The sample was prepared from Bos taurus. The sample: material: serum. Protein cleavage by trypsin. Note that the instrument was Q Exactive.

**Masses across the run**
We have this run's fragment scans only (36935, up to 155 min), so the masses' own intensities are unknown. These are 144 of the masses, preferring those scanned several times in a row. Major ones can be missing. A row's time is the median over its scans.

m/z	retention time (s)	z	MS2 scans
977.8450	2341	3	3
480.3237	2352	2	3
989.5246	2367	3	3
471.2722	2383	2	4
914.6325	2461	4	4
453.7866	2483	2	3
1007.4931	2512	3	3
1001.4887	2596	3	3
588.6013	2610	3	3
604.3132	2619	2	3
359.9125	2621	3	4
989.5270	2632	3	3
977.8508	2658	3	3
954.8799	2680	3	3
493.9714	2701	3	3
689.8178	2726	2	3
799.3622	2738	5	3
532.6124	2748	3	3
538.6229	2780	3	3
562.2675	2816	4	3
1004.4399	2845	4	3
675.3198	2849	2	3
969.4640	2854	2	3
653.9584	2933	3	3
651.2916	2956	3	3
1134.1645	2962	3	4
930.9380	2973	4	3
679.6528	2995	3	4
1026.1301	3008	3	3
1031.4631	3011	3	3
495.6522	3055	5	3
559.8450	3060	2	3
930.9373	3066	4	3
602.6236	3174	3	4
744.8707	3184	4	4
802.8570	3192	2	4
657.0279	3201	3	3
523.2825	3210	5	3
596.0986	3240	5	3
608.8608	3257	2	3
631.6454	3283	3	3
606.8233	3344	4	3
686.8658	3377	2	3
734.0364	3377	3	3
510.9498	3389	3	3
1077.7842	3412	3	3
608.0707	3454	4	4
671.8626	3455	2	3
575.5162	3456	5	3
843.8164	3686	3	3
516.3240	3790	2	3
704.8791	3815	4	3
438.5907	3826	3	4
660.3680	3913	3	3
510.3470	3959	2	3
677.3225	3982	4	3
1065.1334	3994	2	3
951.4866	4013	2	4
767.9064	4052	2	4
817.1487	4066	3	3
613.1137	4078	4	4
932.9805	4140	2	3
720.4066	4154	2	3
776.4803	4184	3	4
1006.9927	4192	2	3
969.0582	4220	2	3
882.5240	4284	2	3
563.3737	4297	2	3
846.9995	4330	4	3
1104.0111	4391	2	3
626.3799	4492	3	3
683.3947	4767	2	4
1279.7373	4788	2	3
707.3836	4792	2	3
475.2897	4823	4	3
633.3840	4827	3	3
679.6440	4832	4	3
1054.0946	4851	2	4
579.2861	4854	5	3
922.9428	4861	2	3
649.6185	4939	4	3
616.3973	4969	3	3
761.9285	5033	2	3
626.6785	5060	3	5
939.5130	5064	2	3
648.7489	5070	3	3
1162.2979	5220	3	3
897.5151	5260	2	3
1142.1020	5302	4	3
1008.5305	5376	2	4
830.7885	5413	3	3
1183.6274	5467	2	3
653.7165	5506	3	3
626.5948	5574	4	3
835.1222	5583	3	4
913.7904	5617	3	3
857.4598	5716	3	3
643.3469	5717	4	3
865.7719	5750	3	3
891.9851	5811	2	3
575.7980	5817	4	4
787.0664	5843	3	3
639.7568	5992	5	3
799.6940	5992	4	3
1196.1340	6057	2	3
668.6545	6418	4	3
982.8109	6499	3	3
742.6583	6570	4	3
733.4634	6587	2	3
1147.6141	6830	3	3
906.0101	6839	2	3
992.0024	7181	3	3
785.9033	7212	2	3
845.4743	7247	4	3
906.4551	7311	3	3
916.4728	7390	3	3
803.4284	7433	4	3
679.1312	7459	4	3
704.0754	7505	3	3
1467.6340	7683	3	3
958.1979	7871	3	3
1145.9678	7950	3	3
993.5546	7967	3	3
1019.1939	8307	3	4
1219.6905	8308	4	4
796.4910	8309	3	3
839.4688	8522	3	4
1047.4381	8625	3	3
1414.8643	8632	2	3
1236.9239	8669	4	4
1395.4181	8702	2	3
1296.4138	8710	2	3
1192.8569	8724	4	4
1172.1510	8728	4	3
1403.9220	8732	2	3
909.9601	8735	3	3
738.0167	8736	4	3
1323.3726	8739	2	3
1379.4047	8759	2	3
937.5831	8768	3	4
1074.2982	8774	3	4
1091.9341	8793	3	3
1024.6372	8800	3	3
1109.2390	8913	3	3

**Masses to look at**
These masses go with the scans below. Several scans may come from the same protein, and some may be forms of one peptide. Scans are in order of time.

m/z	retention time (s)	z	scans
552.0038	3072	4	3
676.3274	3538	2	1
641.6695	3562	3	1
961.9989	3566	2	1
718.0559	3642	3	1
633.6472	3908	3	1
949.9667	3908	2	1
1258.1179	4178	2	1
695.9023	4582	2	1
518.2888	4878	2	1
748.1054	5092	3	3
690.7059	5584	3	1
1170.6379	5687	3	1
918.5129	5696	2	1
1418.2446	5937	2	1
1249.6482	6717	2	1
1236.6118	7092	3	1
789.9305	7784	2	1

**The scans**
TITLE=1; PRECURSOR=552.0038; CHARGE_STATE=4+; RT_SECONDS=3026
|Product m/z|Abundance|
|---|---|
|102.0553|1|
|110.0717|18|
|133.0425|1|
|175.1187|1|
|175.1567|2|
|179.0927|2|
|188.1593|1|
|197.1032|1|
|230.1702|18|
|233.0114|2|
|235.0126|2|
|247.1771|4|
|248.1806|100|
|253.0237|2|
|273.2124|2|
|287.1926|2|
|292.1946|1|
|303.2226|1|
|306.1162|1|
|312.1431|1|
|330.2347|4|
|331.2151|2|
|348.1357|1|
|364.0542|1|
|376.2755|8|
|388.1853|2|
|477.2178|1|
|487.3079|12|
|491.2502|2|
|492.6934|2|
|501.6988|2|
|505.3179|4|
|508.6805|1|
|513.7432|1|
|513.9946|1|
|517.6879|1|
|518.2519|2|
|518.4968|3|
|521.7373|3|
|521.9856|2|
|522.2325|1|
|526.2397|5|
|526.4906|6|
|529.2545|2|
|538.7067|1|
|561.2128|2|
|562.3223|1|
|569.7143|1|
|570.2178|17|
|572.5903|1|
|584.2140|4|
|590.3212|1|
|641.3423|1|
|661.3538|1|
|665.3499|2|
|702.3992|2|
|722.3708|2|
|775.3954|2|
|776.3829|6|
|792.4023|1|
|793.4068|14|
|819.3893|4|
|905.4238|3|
Labelled peaks: -
Best match: no peptide assigned

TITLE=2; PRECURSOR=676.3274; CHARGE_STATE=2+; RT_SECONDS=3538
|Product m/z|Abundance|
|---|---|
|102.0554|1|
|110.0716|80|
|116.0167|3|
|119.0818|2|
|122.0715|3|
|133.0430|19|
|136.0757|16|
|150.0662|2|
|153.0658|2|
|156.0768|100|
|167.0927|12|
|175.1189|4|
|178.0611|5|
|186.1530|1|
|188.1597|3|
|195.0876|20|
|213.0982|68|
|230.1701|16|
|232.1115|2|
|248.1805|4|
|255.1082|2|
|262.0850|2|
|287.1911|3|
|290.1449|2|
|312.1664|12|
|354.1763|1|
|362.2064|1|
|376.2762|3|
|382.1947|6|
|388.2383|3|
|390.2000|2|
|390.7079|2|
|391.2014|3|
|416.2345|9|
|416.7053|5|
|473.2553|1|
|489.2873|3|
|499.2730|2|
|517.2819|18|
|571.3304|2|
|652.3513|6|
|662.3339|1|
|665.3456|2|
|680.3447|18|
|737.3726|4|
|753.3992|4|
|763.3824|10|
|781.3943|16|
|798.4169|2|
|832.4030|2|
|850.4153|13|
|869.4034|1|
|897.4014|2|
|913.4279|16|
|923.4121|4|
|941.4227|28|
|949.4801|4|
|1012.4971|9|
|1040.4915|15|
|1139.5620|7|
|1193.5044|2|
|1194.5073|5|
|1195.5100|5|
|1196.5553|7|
Labelled peaks: 156.0768 is y1+ +H; 213.0982 is y2+ +G; 312.1664 is y3+ +V; 287.1911 is b1+ +[+229.1629]-G; 416.2345 is b2+ +E; 517.2819 is b3+ +T; 680.3447 is b4+ +Y; 781.3943 is b5+ +T; 941.4227 is b6+ +C[+57.0215]; 1040.4915 is b7+ +V; 1139.5620 is b8+ +V; 195.0876 is y2-H2O+; 499.2730 is b3-H2O+; 662.3339 is b4-H2O+; 763.3824 is b5-H2O+; 923.4121 is b6-H2O+; 388.2383 is a2+; 489.2873 is a3+; 652.3513 is a4+; 753.3992 is a5+; 913.4279 is a6+; 1012.4971 is a7+; 262.0850 is internal-TC[+57.0215]; 102.0554 is Imm-E; 110.0716 is Imm-H; 133.0430 is Imm-C(cam); 136.0757 is Imm-Y; 230.1701 is tag ion
Best match: [+229.1629]-GETYTC[+57.0215]VVGH - 99%
From: Ig mu chain C region (A0A3Q1M032)

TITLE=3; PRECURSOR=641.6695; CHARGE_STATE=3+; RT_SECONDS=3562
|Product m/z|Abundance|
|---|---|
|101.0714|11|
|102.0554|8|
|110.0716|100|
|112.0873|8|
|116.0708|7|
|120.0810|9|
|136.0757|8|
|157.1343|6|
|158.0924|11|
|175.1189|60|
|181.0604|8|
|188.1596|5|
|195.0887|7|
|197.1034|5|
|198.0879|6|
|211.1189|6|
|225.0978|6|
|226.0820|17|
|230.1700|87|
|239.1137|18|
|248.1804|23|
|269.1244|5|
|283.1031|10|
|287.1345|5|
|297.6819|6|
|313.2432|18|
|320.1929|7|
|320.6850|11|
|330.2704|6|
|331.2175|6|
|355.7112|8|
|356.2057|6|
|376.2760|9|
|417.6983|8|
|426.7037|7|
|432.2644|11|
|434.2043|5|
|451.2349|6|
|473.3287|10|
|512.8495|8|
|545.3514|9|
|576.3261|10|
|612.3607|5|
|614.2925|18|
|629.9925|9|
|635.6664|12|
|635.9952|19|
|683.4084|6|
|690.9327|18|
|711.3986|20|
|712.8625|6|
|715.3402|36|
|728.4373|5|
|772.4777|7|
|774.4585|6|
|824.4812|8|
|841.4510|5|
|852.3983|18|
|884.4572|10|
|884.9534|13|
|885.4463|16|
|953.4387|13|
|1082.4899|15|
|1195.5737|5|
Labelled peaks: 175.1189 is y1+ +R; 451.2349 is y3+ +FE; 614.2925 is y4+ +Y; 715.3402 is y5+ +T; 852.3983 is y6+ +H; 426.7037 is y6++; 953.4387 is y7+ +T; 1082.4899 is y8+ +E; 1195.5737 is y9+ +L; 158.0924 is y1-NH3+; 287.1345 is y2-NH3+; 434.2043 is y3-NH3+; 417.6983 is y6-H2O++; 225.0978 is b2-H2O+; 226.0820 is b2-NH3+; 283.1031 is b3-NH3+; 320.1929 is b4-H2O++; 320.6850 is b4-NH3++; 711.3986 is b5-NH3+; 355.7112 is b5-H2O++; 356.2057 is b5-NH3++; 824.4812 is b6-NH3+; 101.0714 is a1+; 635.6664 is prec-H2O+++; 635.9952 is prec-NH3+++; 211.1189 is internal-TH-CO; 239.1137 is internal-TH; 102.0554 is Imm-E; 110.0716 is Imm-H; 112.0873 is Imm-R-NH3; 120.0810 is Imm-F; 136.0757 is Imm-Y; 230.1700 is tag ion
Best match: QNGK[+229.1629]ALETHTYFER - 99%
From: Ig mu chain C region (A0A3Q1M032)

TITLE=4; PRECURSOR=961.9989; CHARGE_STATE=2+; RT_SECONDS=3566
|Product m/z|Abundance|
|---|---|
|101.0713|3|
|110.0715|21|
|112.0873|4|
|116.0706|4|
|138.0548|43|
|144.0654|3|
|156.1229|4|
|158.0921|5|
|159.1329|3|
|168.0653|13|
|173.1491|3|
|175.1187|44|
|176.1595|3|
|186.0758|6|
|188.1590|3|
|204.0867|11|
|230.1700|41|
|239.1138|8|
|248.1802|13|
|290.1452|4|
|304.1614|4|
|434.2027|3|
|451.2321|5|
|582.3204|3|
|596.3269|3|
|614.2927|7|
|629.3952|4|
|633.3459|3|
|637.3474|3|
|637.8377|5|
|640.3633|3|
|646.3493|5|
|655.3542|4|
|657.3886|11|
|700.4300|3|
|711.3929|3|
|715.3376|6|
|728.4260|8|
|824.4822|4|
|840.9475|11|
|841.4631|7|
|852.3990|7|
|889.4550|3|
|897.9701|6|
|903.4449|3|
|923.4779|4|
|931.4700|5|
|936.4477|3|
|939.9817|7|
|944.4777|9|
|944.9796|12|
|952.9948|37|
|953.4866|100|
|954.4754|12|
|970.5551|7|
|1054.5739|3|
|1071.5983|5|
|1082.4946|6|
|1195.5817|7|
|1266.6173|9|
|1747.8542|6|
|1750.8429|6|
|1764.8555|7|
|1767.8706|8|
Same neutral mass as scan 3, in a different charge state and at about the same time. Shared peaks include that scan's y1+, y3+, y4+, y5+, y6+, y8+ and y9+.
Labelled peaks: 175.1187 is y1+ +R; 304.1614 is y2+ +E; 451.2321 is y3+ +F; 614.2927 is y4+ +Y; 715.3376 is y5+ +T; 852.3990 is y6+ +H; 1082.4946 is y8+ +ET; 1195.5817 is y9+ +L; 1266.6173 is y10+ +A; 840.9475 is y12++ +GK[+229.1629]; 897.9701 is y13++ +N; 657.3886 is b4+; 728.4260 is b5+ +A; 970.5551 is b7+ +LE; 1071.5983 is b8+ +T; 655.3542 is b10++ +HT; 158.0921 is y1-NH3+; 434.2027 is y3-NH3+; 889.4550 is y13-NH3++; 640.3633 is b4-NH3+; 711.3929 is b5-NH3+; 824.4822 is b6-NH3+; 1054.5739 is b8-NH3+; 646.3493 is b10-H2O++; 101.0713 is a1+; 629.3952 is a4+; 700.4300 is a5+; 952.9948 is prec-H2O++; 953.4866 is prec-NH3++; 239.1138 is internal-TH; 110.0715 is Imm-H; 112.0873 is Imm-R-NH3; 230.1700 is tag ion
Best match: QNGK[+229.1629]ALETHTYFER - 99%
From: Ig mu chain C region (A0A3Q1M032)

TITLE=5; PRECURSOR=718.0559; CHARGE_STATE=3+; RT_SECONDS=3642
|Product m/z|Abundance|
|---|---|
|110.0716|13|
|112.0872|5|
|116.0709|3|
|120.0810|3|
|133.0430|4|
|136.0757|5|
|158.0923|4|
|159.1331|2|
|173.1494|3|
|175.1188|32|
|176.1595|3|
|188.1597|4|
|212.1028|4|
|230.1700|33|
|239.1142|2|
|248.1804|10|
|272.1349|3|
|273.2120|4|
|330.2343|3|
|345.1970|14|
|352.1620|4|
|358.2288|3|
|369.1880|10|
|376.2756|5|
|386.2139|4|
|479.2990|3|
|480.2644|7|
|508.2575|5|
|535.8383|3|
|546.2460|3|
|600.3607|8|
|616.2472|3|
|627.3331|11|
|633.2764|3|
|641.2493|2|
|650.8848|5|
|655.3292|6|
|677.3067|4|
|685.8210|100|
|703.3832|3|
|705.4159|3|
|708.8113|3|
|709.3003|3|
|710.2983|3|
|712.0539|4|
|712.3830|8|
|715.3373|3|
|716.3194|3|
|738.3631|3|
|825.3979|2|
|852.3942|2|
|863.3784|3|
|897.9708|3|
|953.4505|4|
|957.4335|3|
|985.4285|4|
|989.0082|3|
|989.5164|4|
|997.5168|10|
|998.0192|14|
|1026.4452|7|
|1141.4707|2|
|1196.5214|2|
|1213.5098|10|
Compared with scan 3, this peptide measures about 229.16 Da heavier. Recurring here: that scan's y1+, y5+, y6+ and y7+.
Labelled peaks: 175.1188 is y1+ +R; 715.3373 is y5+; 852.3942 is y6+ +H; 953.4505 is y7+ +T; 897.9708 is y13++; 358.2288 is b1+ +[+229.1629]-Q; 479.2990 is b5++; 535.8383 is b6++ +L; 600.3607 is b7++ +E; 650.8848 is b8++ +T; 989.5164 is b13++; 158.0923 is y1-NH3+; 330.2343 is a1+; 712.0539 is prec-H2O+++; 712.3830 is prec-NH3+++; 110.0716 is Imm-H; 112.0872 is Imm-R-NH3; 120.0810 is Imm-F; 136.0757 is Imm-Y; 230.1700 is tag ion
Best match: [+229.1629]-QNGK[+229.1629]ALETHTYFER - 99%
From: Ig mu chain C region (A0A3Q1M032)

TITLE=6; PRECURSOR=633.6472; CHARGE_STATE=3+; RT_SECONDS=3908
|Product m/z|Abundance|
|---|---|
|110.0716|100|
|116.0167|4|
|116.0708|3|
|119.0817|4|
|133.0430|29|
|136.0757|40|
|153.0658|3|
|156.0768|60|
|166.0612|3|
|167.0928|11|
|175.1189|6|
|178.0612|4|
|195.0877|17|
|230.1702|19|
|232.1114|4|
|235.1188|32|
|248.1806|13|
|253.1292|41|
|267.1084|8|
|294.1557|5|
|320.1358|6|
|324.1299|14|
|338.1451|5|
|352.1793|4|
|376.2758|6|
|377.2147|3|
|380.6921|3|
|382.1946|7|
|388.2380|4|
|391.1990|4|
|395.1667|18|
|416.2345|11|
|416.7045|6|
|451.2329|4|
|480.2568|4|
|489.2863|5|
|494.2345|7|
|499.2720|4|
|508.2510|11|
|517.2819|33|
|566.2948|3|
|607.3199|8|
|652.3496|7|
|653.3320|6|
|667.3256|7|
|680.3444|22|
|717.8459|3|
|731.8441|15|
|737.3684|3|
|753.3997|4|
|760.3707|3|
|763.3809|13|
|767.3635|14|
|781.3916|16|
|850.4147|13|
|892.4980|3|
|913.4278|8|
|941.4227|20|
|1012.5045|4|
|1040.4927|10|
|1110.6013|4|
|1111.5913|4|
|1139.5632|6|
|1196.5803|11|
Relative to scan 2, the neutral mass is about 547.28 Da heavier. Recurring here: scan 2's b2+, b3+, b4+, b5+, b6+, b7+, b8+ and y1+. Moved by the same mass: scan 2's y2+ to 760.3707 (y7+ here).
Labelled peaks: 156.0768 is y1+ +H; 253.1292 is y2+ +P; 566.2948 is y5+ +EAL; 352.1793 is y6++ +H; 760.3707 is y7+ +G; 380.6921 is y7++; 416.2345 is b2+ +[+229.1629]-GE; 517.2819 is b3+ +T; 680.3444 is b4+ +Y; 781.3916 is b5+ +T; 941.4227 is b6+ +C[+57.0215]; 1040.4927 is b7+ +V; 1139.5632 is b8+ +V; 1196.5803 is b9+ +G; 667.3256 is b10++ +H; 731.8441 is b11++ +E; 767.3635 is b12++ +A; 235.1188 is y2-H2O+; 499.2720 is b3-H2O+; 763.3809 is b5-H2O+; 388.2380 is a2+; 489.2863 is a3+; 652.3496 is a4+; 753.3997 is a5+; 913.4278 is a6+; 167.0928 is internal-GH-CO; 195.0877 is internal-GH; 267.1084 is internal-HE; 294.1557 is internal-VGH; 320.1358 is internal-HEA-H2O; 324.1299 is internal-GHE; 338.1451 is internal-HEA; 395.1667 is internal-GHEA; 451.2329 is internal-HEAL; 110.0716 is Imm-H; 133.0430 is Imm-C(cam); 136.0757 is Imm-Y; 230.1702 is tag ion
Best match: [+229.1629]-GETYTC[+57.0215]VVGHEALPH - 99%
From: Ig mu chain C region (A0A3Q1M032)

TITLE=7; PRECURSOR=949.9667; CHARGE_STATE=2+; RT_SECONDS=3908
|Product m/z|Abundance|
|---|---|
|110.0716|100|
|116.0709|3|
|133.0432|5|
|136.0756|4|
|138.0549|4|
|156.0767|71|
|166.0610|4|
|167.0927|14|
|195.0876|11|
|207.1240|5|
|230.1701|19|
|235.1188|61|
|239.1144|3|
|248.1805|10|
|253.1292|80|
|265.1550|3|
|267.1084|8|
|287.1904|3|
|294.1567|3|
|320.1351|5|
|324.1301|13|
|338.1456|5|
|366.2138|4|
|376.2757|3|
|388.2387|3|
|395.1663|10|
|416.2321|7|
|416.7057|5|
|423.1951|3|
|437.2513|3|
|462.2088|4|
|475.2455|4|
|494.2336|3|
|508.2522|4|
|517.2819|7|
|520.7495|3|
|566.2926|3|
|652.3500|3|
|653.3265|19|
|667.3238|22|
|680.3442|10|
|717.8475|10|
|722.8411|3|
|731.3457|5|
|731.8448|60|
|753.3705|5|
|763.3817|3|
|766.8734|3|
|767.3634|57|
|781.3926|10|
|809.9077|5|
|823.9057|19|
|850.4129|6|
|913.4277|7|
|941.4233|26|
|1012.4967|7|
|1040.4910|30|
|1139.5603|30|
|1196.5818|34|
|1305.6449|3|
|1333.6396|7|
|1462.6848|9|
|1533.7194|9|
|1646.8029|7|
Same neutral mass as scan 6, at another charge and at about the same time. Recurring here: that scan's b8+, b9+, b10++, b11++, b12++, y1+, y2+ and y5+.
Labelled peaks: 156.0767 is y1+ +H; 253.1292 is y2+ +P; 366.2138 is y3+ +L; 437.2513 is y4+ +A; 566.2926 is y5+ +E; 287.1904 is b1+ +[+229.1629]-G; 416.2321 is b2+ +E; 517.2819 is b3+ +T; 680.3442 is b4+ +Y; 781.3926 is b5+ +T; 941.4233 is b6+ +C[+57.0215]; 1040.4910 is b7+ +V; 1139.5603 is b8+ +V; 1196.5818 is b9+ +G; 1333.6396 is b10+ +H; 667.3238 is b10++; 1462.6848 is b11+ +E; 731.8448 is b11++; 1533.7194 is b12+ +A; 767.3634 is b12++; 1646.8029 is b13+ +L; 823.9057 is b13++; 235.1188 is y2-H2O+; 763.3817 is b5-H2O+; 722.8411 is b11-H2O++; 388.2387 is a2+; 652.3500 is a4+; 913.4277 is a6+; 1012.4967 is a7+; 1305.6449 is a10+; 167.0927 is internal-GH-CO; 195.0876 is internal-GH; 239.1144 is internal-HE-CO; 267.1084 is internal-HE; 294.1567 is internal-VGH; 320.1351 is internal-HEA-H2O; 324.1301 is internal-GHE; 338.1456 is internal-HEA; 395.1663 is internal-GHEA; 423.1951 is internal-VGHE; 110.0716 is Imm-H; 133.0432 is Imm-C(cam); 136.0756 is Imm-Y; 230.1701 is tag ion
Best match: [+229.1629]-GETYTC[+57.0215]VVGHEALPH - 99%
From: Ig mu chain C region (A0A3Q1M032)

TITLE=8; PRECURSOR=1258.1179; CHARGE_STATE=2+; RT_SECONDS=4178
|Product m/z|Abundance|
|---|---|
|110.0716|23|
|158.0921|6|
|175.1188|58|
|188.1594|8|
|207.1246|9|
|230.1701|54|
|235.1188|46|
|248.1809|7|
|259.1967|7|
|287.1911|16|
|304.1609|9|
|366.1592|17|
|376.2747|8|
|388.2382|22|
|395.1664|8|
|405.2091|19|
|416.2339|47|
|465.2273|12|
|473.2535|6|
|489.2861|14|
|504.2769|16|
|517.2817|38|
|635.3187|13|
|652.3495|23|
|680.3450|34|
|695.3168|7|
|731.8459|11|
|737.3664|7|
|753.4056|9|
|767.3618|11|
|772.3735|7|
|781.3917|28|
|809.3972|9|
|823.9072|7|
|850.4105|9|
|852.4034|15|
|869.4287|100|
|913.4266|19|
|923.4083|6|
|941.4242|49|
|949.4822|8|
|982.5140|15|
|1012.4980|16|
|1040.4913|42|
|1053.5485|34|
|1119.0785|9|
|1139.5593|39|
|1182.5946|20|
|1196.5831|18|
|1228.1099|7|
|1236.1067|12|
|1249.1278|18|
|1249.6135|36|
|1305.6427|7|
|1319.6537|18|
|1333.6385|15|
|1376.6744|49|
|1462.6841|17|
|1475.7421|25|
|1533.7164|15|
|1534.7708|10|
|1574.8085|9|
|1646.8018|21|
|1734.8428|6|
Compared with scan 6, the neutral mass is about 616.30 Da heavier. Recurring here: scan 6's b4+, b5+, b6+, b7+, b8+, b9+, b11++ and b12++. Shifted by that mass: that scan's y1+ to 772.3735 (y6+ here), y2+ to 869.4287 (y7+ here), y5+ to 1182.5946 (y10+ here), y7+ to 1376.6744 (y12+ here).
Labelled peaks: 175.1188 is y1+ +R; 304.1609 is y2+ +E; 405.2091 is y3+ +T; 504.2769 is y4+ +V; 635.3187 is y5+ +M; 772.3735 is y6+ +H; 869.4287 is y7+ +P; 982.5140 is y8+ +L; 1053.5485 is y9+ +A; 1182.5946 is y10+ +E; 1319.6537 is y11+ +H; 1376.6744 is y12+ +G; 1475.7421 is y13+ +V; 1574.8085 is y14+ +V; 1734.8428 is y15+ +C[+57.0215]; 287.1911 is b1+ +[+229.1629]-G; 416.2339 is b2+ +E; 517.2817 is b3+ +T; 680.3450 is b4+ +Y; 781.3917 is b5+ +T; 941.4242 is b6+ +C[+57.0215]; 1040.4913 is b7+ +V; 1139.5593 is b8+ +V; 1196.5831 is b9+ +G; 1333.6385 is b10+ +H; 1462.6841 is b11+ +E; 731.8459 is b11++; 1533.7164 is b12+ +A; 767.3618 is b12++; 1646.8018 is b13+ +L; 823.9072 is b13++; 158.0921 is y1-NH3+; 852.4034 is y7-NH3+; 923.4083 is b6-H2O+; 259.1967 is a1+; 388.2382 is a2+; 489.2861 is a3+; 652.3495 is a4+; 913.4266 is a6+; 1012.4980 is a7+; 1305.6427 is a10+; 1249.6135 is prec-NH3++; 207.1246 is internal-PH-CO; 235.1188 is internal-PH; 366.1592 is internal-PHM; 395.1664 is internal-GHEA; 465.2273 is internal-PHMV; 695.3168 is internal-PHMVTE; 110.0716 is Imm-H; 230.1701 is tag ion
Best match: [+229.1629]-GETYTC[+57.0215]VVGHEALPHMVTER - 99%
From: Ig mu chain C region (A0A3Q1M032)

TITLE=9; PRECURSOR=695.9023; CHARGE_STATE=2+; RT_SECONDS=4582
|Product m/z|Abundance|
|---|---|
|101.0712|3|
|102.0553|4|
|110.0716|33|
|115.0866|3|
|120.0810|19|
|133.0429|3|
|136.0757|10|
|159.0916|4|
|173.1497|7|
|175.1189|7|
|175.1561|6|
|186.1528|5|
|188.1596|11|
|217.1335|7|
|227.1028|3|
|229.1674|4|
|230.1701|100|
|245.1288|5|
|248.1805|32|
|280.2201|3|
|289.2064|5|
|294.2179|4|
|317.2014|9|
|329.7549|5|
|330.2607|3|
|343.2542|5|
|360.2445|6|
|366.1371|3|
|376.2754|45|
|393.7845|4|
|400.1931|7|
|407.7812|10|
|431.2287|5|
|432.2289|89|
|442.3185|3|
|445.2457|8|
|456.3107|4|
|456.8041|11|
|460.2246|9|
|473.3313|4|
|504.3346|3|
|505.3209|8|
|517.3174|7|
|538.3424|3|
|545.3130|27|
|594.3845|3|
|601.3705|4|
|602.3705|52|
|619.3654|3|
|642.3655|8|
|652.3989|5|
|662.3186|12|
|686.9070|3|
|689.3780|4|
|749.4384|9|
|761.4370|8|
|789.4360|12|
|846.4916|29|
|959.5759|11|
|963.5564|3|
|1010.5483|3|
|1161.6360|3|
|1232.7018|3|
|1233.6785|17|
Labelled peaks: 376.2754 is y1+ +K[+229.1629]; 505.3209 is y2+ +E; 602.3705 is y3+ +P; 749.4384 is y4+ +F; 846.4916 is y5+ +P; 959.5759 is y6+ +L; 317.2014 is b1+ +[+229.1629]-S; 432.2289 is b2+ +D; 545.3130 is b3+ +L; 642.3655 is b4+ +P; 789.4360 is b5+ +F; 289.2064 is a1+; 517.3174 is a3+; 761.4370 is a5+; 217.1335 is internal-PF-CO; 227.1028 is internal-PE; 245.1288 is internal-PF; 102.0553 is Imm-E; 120.0810 is Imm-F; 230.1701 is tag ion
Best match: [+229.1629]-SDLPFPEK[+229.1629] - 99%
From: Ig mu chain C region (A0A3Q1M032)

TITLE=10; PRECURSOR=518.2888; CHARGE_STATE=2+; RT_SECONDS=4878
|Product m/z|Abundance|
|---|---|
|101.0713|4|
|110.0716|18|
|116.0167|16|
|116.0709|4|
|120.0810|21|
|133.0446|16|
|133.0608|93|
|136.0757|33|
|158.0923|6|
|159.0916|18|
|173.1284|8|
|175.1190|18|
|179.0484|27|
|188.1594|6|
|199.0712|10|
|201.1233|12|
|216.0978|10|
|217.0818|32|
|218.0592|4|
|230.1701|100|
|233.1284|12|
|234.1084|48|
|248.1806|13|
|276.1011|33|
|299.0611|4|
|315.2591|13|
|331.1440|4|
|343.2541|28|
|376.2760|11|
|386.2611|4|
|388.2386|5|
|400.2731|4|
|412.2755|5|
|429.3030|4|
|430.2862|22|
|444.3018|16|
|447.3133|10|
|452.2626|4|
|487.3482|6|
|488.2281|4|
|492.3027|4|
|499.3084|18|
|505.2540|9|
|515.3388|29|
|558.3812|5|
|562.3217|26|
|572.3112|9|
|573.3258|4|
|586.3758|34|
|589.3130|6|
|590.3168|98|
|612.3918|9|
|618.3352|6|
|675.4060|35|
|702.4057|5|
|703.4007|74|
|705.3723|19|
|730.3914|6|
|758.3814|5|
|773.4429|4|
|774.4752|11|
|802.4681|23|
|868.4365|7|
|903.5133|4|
Labelled peaks: 133.0608 is y1+ +N; 234.1084 is y2+ +T; 343.2541 is b1+ +[+229.1629]-L; 430.2862 is b2+ +S; 590.3168 is b3+ +C[+57.0215]; 703.4007 is b4+ +L; 802.4681 is b5+ +V; 903.5133 is b6+ +T; 216.0978 is y2-H2O+; 217.0818 is y2-NH3+; 412.2755 is b2-H2O+; 572.3112 is b3-H2O+; 315.2591 is a1+; 562.3217 is a3+; 675.4060 is a4+; 774.4752 is a5+; 173.1284 is internal-VT-CO; 201.1233 is internal-VT; 133.0446 is Imm-C(cam); 230.1701 is tag ion
Best match: [+229.1629]-LSC[+57.0215]LVTN - 99%
From: Ig mu chain C region (A0A3Q1M032)

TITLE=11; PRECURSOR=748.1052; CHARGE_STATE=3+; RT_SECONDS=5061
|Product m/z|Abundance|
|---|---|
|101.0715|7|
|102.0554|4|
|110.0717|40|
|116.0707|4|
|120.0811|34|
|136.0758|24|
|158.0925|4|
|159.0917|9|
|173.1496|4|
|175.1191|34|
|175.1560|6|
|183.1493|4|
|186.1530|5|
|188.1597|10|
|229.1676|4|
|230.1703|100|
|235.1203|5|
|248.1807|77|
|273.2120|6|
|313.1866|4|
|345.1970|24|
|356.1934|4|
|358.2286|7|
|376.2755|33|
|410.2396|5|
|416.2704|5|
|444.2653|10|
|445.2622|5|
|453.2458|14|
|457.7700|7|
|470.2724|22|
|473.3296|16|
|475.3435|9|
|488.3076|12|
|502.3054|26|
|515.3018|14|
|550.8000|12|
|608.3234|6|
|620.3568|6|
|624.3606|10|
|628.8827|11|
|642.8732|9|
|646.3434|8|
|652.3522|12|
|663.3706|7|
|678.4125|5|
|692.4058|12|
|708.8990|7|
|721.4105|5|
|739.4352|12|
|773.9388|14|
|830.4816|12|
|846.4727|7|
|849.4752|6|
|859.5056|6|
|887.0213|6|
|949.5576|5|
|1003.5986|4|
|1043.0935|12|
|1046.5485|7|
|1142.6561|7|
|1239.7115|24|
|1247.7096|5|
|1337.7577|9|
Labelled peaks: 175.1191 is y1+ +R; 470.2724 is y4+ +PPT; 859.5056 is y7+ +YLL; 1142.6561 is y10+ +PSV; 1239.7115 is y11+ +P; 620.3568 is y11++; 949.5576 is y15++; 345.1970 is b1+ +[+229.1629]-D; 444.2653 is b2+ +V; 515.3018 is b3+ +A; 646.3434 is b4+ +M; 1003.5986 is b5+ +K[+229.1629]; 502.3054 is b5++; 642.8732 is b8++ +PPS; 692.4058 is b9++ +V; 773.9388 is b10++ +Y; 830.4816 is b11++ +L; 887.0213 is b12++ +L; 158.0925 is y1-NH3+; 356.1934 is y3-NH3+; 453.2458 is y4-NH3+; 416.2704 is a2+; 136.0758 is Imm-Y; 230.1703 is tag ion
Best match: [+229.1629]-DVAMK[+229.1629]PPSVYLLPPTR - 99%
From: Ig mu chain C region (A0A3Q1M032)

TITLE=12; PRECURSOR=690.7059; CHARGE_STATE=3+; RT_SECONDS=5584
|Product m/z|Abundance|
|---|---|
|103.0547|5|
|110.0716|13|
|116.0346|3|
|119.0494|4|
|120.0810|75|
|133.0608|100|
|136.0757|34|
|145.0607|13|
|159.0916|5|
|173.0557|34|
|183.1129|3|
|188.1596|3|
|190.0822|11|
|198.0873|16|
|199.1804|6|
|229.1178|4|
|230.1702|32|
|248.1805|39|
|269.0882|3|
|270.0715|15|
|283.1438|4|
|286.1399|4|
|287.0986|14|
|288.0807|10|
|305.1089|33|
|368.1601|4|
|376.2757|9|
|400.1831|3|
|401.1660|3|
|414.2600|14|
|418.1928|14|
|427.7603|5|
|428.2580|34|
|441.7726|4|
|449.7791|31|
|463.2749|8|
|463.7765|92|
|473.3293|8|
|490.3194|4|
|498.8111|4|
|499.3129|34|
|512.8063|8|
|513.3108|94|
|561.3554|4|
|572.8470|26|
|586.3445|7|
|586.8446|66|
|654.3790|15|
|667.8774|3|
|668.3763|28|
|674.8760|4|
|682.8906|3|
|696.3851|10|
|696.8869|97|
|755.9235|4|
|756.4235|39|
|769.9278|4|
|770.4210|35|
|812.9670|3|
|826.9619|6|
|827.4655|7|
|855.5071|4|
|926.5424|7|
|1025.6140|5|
Labelled peaks: -
Best match: unassigned

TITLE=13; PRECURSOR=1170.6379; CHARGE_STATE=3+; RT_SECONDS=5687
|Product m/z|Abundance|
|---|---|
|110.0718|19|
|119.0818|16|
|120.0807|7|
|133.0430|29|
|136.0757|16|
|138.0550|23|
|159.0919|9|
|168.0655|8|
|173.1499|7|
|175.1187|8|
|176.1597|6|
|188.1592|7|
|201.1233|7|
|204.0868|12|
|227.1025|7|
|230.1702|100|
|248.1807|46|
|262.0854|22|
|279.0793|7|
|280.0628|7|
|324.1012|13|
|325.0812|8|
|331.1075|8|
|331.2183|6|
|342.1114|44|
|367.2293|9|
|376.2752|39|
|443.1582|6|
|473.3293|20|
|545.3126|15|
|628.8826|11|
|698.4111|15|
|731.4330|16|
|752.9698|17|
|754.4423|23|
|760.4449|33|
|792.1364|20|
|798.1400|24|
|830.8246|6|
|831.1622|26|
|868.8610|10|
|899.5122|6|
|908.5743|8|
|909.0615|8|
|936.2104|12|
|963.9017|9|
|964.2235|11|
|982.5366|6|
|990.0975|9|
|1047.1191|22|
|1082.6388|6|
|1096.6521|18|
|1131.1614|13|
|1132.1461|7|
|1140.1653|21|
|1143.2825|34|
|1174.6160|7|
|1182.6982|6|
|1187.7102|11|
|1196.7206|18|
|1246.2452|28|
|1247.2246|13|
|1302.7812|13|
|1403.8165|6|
Labelled peaks: 342.1114 is y2+ +C[+57.0215]Y; 443.1582 is y3+ +T; 331.2183 is b1+ +[+229.1629]-T; 545.3126 is b3+ +VD; 752.9698 is b8++; 908.5743 is b11++ +PTL; 990.0975 is b12++ +Y; 1047.1191 is b13++ +N; 1096.6521 is b14++ +V; 1140.1653 is b15++ +S; 1196.7206 is b16++ +L; 1246.2452 is b17++ +V; 1302.7812 is b18++ +L; 1403.8165 is b20++ +SD; 324.1012 is y2-H2O+; 1131.1614 is b15-H2O++; 1187.7102 is b16-H2O++; 133.0430 is Imm-C(cam); 136.0757 is Imm-Y; 230.1702 is tag ion
Best match: [+229.1629]-TVDK[+229.1629]STGK[+229.1629]PTLYNVSLVLSDTASTC[+57.0215]Y isolated at M+2 - 99%
From: Ig mu chain C region (A0A3Q1M032)

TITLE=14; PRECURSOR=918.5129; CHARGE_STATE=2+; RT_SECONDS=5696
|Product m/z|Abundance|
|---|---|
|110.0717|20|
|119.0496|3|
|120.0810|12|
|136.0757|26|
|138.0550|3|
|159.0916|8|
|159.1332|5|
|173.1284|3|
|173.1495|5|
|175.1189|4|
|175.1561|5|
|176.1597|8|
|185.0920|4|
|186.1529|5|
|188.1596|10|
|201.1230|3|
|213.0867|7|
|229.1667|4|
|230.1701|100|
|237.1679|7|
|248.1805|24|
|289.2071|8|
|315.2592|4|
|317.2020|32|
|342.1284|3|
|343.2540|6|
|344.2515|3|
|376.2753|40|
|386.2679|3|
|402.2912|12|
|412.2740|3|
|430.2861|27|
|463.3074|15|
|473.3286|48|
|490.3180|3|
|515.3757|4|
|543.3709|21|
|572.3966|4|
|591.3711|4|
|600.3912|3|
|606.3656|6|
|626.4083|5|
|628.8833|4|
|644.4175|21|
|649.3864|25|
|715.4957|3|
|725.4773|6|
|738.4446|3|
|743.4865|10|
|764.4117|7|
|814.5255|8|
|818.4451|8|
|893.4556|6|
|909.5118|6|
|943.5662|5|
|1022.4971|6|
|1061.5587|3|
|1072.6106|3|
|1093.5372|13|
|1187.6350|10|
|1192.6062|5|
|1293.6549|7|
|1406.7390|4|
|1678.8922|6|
Labelled peaks: 376.2753 is y1+ +K[+229.1629]; 463.3074 is y2+ +S; 649.3864 is y3+ +W; 764.4117 is y4+ +D; 893.4556 is y5+ +E; 1022.4971 is y6+ +E; 1093.5372 is y7+ +A; 1192.6062 is y8+ +V; 1293.6549 is y9+ +T; 1406.7390 is y10+ +L; 317.2020 is b1+ +[+229.1629]-S; 430.2861 is b2+ +I; 543.3709 is b3+ +L; 644.4175 is b4+ +T; 743.4865 is b5+ +V; 814.5255 is b6+ +A; 943.5662 is b7+ +E; 1072.6106 is b8+ +E; 1187.6350 is b9+ +D; 412.2740 is b2-H2O+; 626.4083 is b4-H2O+; 725.4773 is b5-H2O+; 289.2071 is a1+; 402.2912 is a2+; 515.3757 is a3+; 715.4957 is a5+; 909.5118 is prec-H2O++; 173.1284 is internal-TV-CO; 201.1230 is internal-TV; 159.0916 is Imm-W; 230.1701 is tag ion
Best match: [+229.1629]-SILTVAEEDWSK[+229.1629] - 99%
From: Ig mu chain C region (A0A3Q1M032)

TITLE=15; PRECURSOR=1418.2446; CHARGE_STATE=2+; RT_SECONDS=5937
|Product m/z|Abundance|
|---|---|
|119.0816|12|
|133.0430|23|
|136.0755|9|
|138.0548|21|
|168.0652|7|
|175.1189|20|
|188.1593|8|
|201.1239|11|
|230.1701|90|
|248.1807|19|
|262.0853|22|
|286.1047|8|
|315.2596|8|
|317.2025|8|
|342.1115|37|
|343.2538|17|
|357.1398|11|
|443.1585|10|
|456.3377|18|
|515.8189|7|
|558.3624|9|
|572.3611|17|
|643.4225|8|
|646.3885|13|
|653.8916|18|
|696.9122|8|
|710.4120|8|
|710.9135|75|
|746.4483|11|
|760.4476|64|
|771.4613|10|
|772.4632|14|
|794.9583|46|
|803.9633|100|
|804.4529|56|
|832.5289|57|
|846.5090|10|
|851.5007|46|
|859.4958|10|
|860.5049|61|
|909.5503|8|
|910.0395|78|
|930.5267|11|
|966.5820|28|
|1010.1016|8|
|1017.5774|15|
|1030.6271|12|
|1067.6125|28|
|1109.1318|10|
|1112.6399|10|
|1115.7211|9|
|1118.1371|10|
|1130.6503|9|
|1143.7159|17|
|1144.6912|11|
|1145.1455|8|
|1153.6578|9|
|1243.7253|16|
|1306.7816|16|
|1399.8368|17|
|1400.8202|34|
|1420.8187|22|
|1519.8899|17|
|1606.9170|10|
Labelled peaks: 342.1115 is y2+ +C[+57.0215]Y; 443.1585 is y3+ +T; 317.2025 is b1+ +[+229.1629]-S; 832.5289 is b4+ +TGK[+229.1629]; 1030.6271 is b6+ +PT; 1143.7159 is b7+ +L; 1306.7816 is b8+ +Y; 1420.8187 is b9+ +N; 1519.8899 is b10+ +V; 1606.9170 is b11+ +S; 803.9633 is b11++; 860.5049 is b12++ +L; 910.0395 is b13++ +V; 966.5820 is b14++ +L; 1010.1016 is b15++ +S; 1067.6125 is b16++ +D; 1118.1371 is b17++ +T; 1153.6578 is b18++ +A; 794.9583 is b11-H2O++; 851.5007 is b12-H2O++; 1109.1318 is b17-H2O++; 1145.1455 is b18-NH3++; 1115.7211 is a7+; 201.1239 is internal-SL; 262.0853 is internal-TC[+57.0215]; 133.0430 is Imm-C(cam); 136.0755 is Imm-Y; 230.1701 is tag ion
Best match: [+229.1629]-STGK[+229.1629]PTLYNVSLVLSDTASTC[+57.0215]Y - 99%
From: Ig mu chain C region (A0A3Q1M032)

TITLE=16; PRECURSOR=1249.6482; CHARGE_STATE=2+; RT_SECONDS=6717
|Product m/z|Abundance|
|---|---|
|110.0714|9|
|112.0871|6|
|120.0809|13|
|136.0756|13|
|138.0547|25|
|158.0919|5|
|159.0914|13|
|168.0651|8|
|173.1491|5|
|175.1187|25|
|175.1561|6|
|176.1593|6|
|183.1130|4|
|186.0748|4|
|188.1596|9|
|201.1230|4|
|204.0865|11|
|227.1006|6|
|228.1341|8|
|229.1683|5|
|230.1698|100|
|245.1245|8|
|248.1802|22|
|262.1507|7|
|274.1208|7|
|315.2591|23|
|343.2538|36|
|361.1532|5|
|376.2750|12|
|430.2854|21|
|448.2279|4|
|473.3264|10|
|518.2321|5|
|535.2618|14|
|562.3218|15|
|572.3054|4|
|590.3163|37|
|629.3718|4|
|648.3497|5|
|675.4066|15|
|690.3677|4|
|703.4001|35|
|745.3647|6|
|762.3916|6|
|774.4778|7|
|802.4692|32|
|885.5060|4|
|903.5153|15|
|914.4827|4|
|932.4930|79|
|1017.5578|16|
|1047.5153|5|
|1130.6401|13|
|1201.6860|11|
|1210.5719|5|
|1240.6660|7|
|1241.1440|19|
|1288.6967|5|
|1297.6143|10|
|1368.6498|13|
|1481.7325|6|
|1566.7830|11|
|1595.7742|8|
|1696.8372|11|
Compared with scan 10, the neutral mass is about 1462.72 Da heavier. The peaks in common include that scan's b1+, b2+, b3+, b4+, b5+ and b6+. Moved by the same mass: that scan's y1+ to 1595.7742 (y14+ here), y2+ to 1696.8372 (y15+ here).
Labelled peaks: 175.1187 is y1+ +R; 262.1507 is y2+ +S; 448.2279 is y3+ +W; 535.2618 is y4+ +S; 648.3497 is y5+ +I; 762.3916 is y6+ +N; 932.4930 is y8+ +GL; 1047.5153 is y9+ +D; 1210.5719 is y10+ +Y; 1297.6143 is y11+ +S; 1368.6498 is y12+ +A; 1481.7325 is y13+ +L; 1595.7742 is y14+ +N; 1696.8372 is y15+ +T; 343.2538 is b1+ +[+229.1629]-L; 430.2854 is b2+ +S; 590.3163 is b3+ +C[+57.0215]; 703.4001 is b4+ +L; 802.4692 is b5+ +V; 903.5153 is b6+ +T; 1017.5578 is b7+ +N; 1130.6401 is b8+ +L; 1201.6860 is b9+ +A; 158.0919 is y1-NH3+; 245.1245 is y2-NH3+; 518.2321 is y4-NH3+; 745.3647 is y6-NH3+; 914.4827 is y8-H2O+; 572.3054 is b3-H2O+; 885.5060 is b6-H2O+; 315.2591 is a1+; 562.3218 is a3+; 675.4066 is a4+; 774.4778 is a5+; 1241.1440 is prec-NH3++; 183.1130 is internal-VT-H2O; 201.1230 is internal-VT; 228.1341 is internal-NL; 274.1208 is internal-C[+57.0215]L; 361.1532 is internal-SC[+57.0215]L; 112.0871 is Imm-R-NH3; 136.0756 is Imm-Y; 159.0914 is Imm-W; 230.1698 is tag ion
Best match: [+229.1629]-LSC[+57.0215]LVTNLASYDGLNISWSR - 99%
From: Ig mu chain C region (A0A3Q1M032)

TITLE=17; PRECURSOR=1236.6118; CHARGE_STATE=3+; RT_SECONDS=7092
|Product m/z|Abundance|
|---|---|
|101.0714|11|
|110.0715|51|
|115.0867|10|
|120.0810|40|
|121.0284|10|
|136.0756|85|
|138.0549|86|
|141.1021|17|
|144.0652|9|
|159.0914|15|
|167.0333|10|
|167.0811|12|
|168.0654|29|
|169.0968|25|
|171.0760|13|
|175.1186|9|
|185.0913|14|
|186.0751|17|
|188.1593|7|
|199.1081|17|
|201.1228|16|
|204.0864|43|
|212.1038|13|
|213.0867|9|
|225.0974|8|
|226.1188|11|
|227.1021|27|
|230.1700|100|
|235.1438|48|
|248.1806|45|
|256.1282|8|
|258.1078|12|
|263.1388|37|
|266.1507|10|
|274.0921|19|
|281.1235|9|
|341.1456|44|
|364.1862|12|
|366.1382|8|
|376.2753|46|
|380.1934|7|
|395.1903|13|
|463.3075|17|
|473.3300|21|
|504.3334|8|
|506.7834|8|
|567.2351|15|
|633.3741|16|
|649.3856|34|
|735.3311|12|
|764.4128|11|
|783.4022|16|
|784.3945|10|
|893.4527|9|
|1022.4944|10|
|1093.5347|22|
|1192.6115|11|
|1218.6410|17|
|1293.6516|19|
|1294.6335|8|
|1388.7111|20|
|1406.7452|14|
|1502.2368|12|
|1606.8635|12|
Compared with scan 14, the neutral mass is about 1871.80 Da heavier. Shared peaks include that scan's y3+, y4+, y5+, y6+, y7+, y8+, y9+ and y10+.
Labelled peaks: 376.2753 is y1+ +K[+229.1629]; 463.3075 is y2+ +S; 649.3856 is y3+ +W; 764.4128 is y4+ +D; 893.4527 is y5+ +E; 1022.4944 is y6+ +E; 1093.5347 is y7+ +A; 1192.6115 is y8+ +V; 1293.6516 is y9+ +T; 1406.7452 is y10+ +L; 1606.8635 is y12+ +SI; 1218.6410 is y19++; 1388.7111 is y22++ +PQD; 263.1388 is b2+ +YV; 364.1862 is b3+ +T; 235.1438 is a2+; 256.1282 is internal-SPA; 266.1507 is internal-PAP; 341.1456 is internal-PQD; 395.1903 is internal-PAPE; 101.0714 is Imm-Q; 110.0715 is Imm-H; 120.0810 is Imm-F; 136.0756 is Imm-Y; 159.0914 is Imm-W; 230.1700 is tag ion
Best match: YVTSSPAPEPQDPSVYFVHSILTVAEEDWSK[+229.1629] - 99%
From: Ig mu chain C region (A0A3Q1M032)

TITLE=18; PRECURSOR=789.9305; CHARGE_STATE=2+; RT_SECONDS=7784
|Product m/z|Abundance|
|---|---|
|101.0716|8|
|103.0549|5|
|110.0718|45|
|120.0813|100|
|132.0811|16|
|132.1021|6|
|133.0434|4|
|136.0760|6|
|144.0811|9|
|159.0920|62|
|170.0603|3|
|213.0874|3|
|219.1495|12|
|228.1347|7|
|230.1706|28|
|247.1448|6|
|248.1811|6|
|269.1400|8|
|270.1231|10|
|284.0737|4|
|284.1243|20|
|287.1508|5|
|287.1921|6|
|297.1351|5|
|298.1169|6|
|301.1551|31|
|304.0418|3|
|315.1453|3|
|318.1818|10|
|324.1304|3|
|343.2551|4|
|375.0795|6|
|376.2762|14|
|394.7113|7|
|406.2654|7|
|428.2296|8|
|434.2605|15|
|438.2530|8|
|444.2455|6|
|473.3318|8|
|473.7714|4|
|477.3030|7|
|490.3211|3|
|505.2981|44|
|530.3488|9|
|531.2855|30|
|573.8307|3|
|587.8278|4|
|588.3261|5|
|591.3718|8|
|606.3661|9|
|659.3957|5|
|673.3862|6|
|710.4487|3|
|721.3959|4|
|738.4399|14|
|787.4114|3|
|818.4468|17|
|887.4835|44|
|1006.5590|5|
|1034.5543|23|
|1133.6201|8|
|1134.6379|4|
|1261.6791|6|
Labelled peaks: 132.1021 is y1+ +L; 318.1818 is y2+ +W; 287.1921 is b1+ +[+229.1629]-G; 434.2605 is b2+ +F; 505.2981 is b3+ +A; 673.3862 is b5+ +PA; 887.4835 is b7+ +DV; 1034.5543 is b8+ +F; 1133.6201 is b9+ +V; 1261.6791 is b10+ +Q; 428.2296 is y3-H2O+; 406.2654 is a2+; 477.3030 is a3+; 1006.5590 is a8+; 219.1495 is internal-VF-CO; 228.1347 is internal-VQ; 247.1448 is internal-VF; 284.1243 is internal-PAD; 287.1508 is internal-QW-CO; 315.1453 is internal-QW; 101.0716 is Imm-Q; 120.0813 is Imm-F; 159.0920 is Imm-W; 230.1706 is tag ion
Best match: [+229.1629]-GFAPADVFVQWL - 99%
From: Ig mu chain C region (A0A3Q1M032)

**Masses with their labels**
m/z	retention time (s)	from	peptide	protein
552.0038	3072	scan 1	unknown	-
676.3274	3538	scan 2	[+229.1629]-GETYTC[+57.0215]VVGH	Ig mu chain C region (A0A3Q1M032)
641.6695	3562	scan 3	QNGK[+229.1629]ALETHTYFER	Ig mu chain C region (A0A3Q1M032)
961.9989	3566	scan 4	QNGK[+229.1629]ALETHTYFER	Ig mu chain C region (A0A3Q1M032)
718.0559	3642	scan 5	[+229.1629]-QNGK[+229.1629]ALETHTYFER	Ig mu chain C region (A0A3Q1M032)
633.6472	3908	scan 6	[+229.1629]-GETYTC[+57.0215]VVGHEALPH	Ig mu chain C region (A0A3Q1M032)
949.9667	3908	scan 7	[+229.1629]-GETYTC[+57.0215]VVGHEALPH	Ig mu chain C region (A0A3Q1M032)
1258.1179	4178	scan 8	[+229.1629]-GETYTC[+57.0215]VVGHEALPHMVTER	Ig mu chain C region (A0A3Q1M032)
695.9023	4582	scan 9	[+229.1629]-SDLPFPEK[+229.1629]	Ig mu chain C region (A0A3Q1M032)
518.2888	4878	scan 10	[+229.1629]-LSC[+57.0215]LVTN	Ig mu chain C region (A0A3Q1M032)
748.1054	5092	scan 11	[+229.1629]-DVAMK[+229.1629]PPSVYLLPPTR	Ig mu chain C region (A0A3Q1M032)
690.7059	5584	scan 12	unknown	-
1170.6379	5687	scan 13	[+229.1629]-TVDK[+229.1629]STGK[+229.1629]PTLYNVSLVLSDTASTC[+57.0215]Y isolated at M+2	Ig mu chain C region (A0A3Q1M032)
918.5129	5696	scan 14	[+229.1629]-SILTVAEEDWSK[+229.1629]	Ig mu chain C region (A0A3Q1M032)
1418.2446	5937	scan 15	[+229.1629]-STGK[+229.1629]PTLYNVSLVLSDTASTC[+57.0215]Y	Ig mu chain C region (A0A3Q1M032)
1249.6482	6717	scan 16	[+229.1629]-LSC[+57.0215]LVTNLASYDGLNISWSR	Ig mu chain C region (A0A3Q1M032)
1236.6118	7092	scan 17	YVTSSPAPEPQDPSVYFVHSILTVAEEDWSK[+229.1629]	Ig mu chain C region (A0A3Q1M032)
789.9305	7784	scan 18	[+229.1629]-GFAPADVFVQWL	Ig mu chain C region (A0A3Q1M032)

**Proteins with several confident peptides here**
- Scans 2, 3, 4, 5, 6, 7, 8, 9, 10, 11, 13, 14, 15, 16, 17 and 18: 13 peptides of Ig mu chain C region (A0A3Q1M032). These scans cover residues 293-326, 358-365, 373-388, 405-416 and 427-503 of its 503 residues.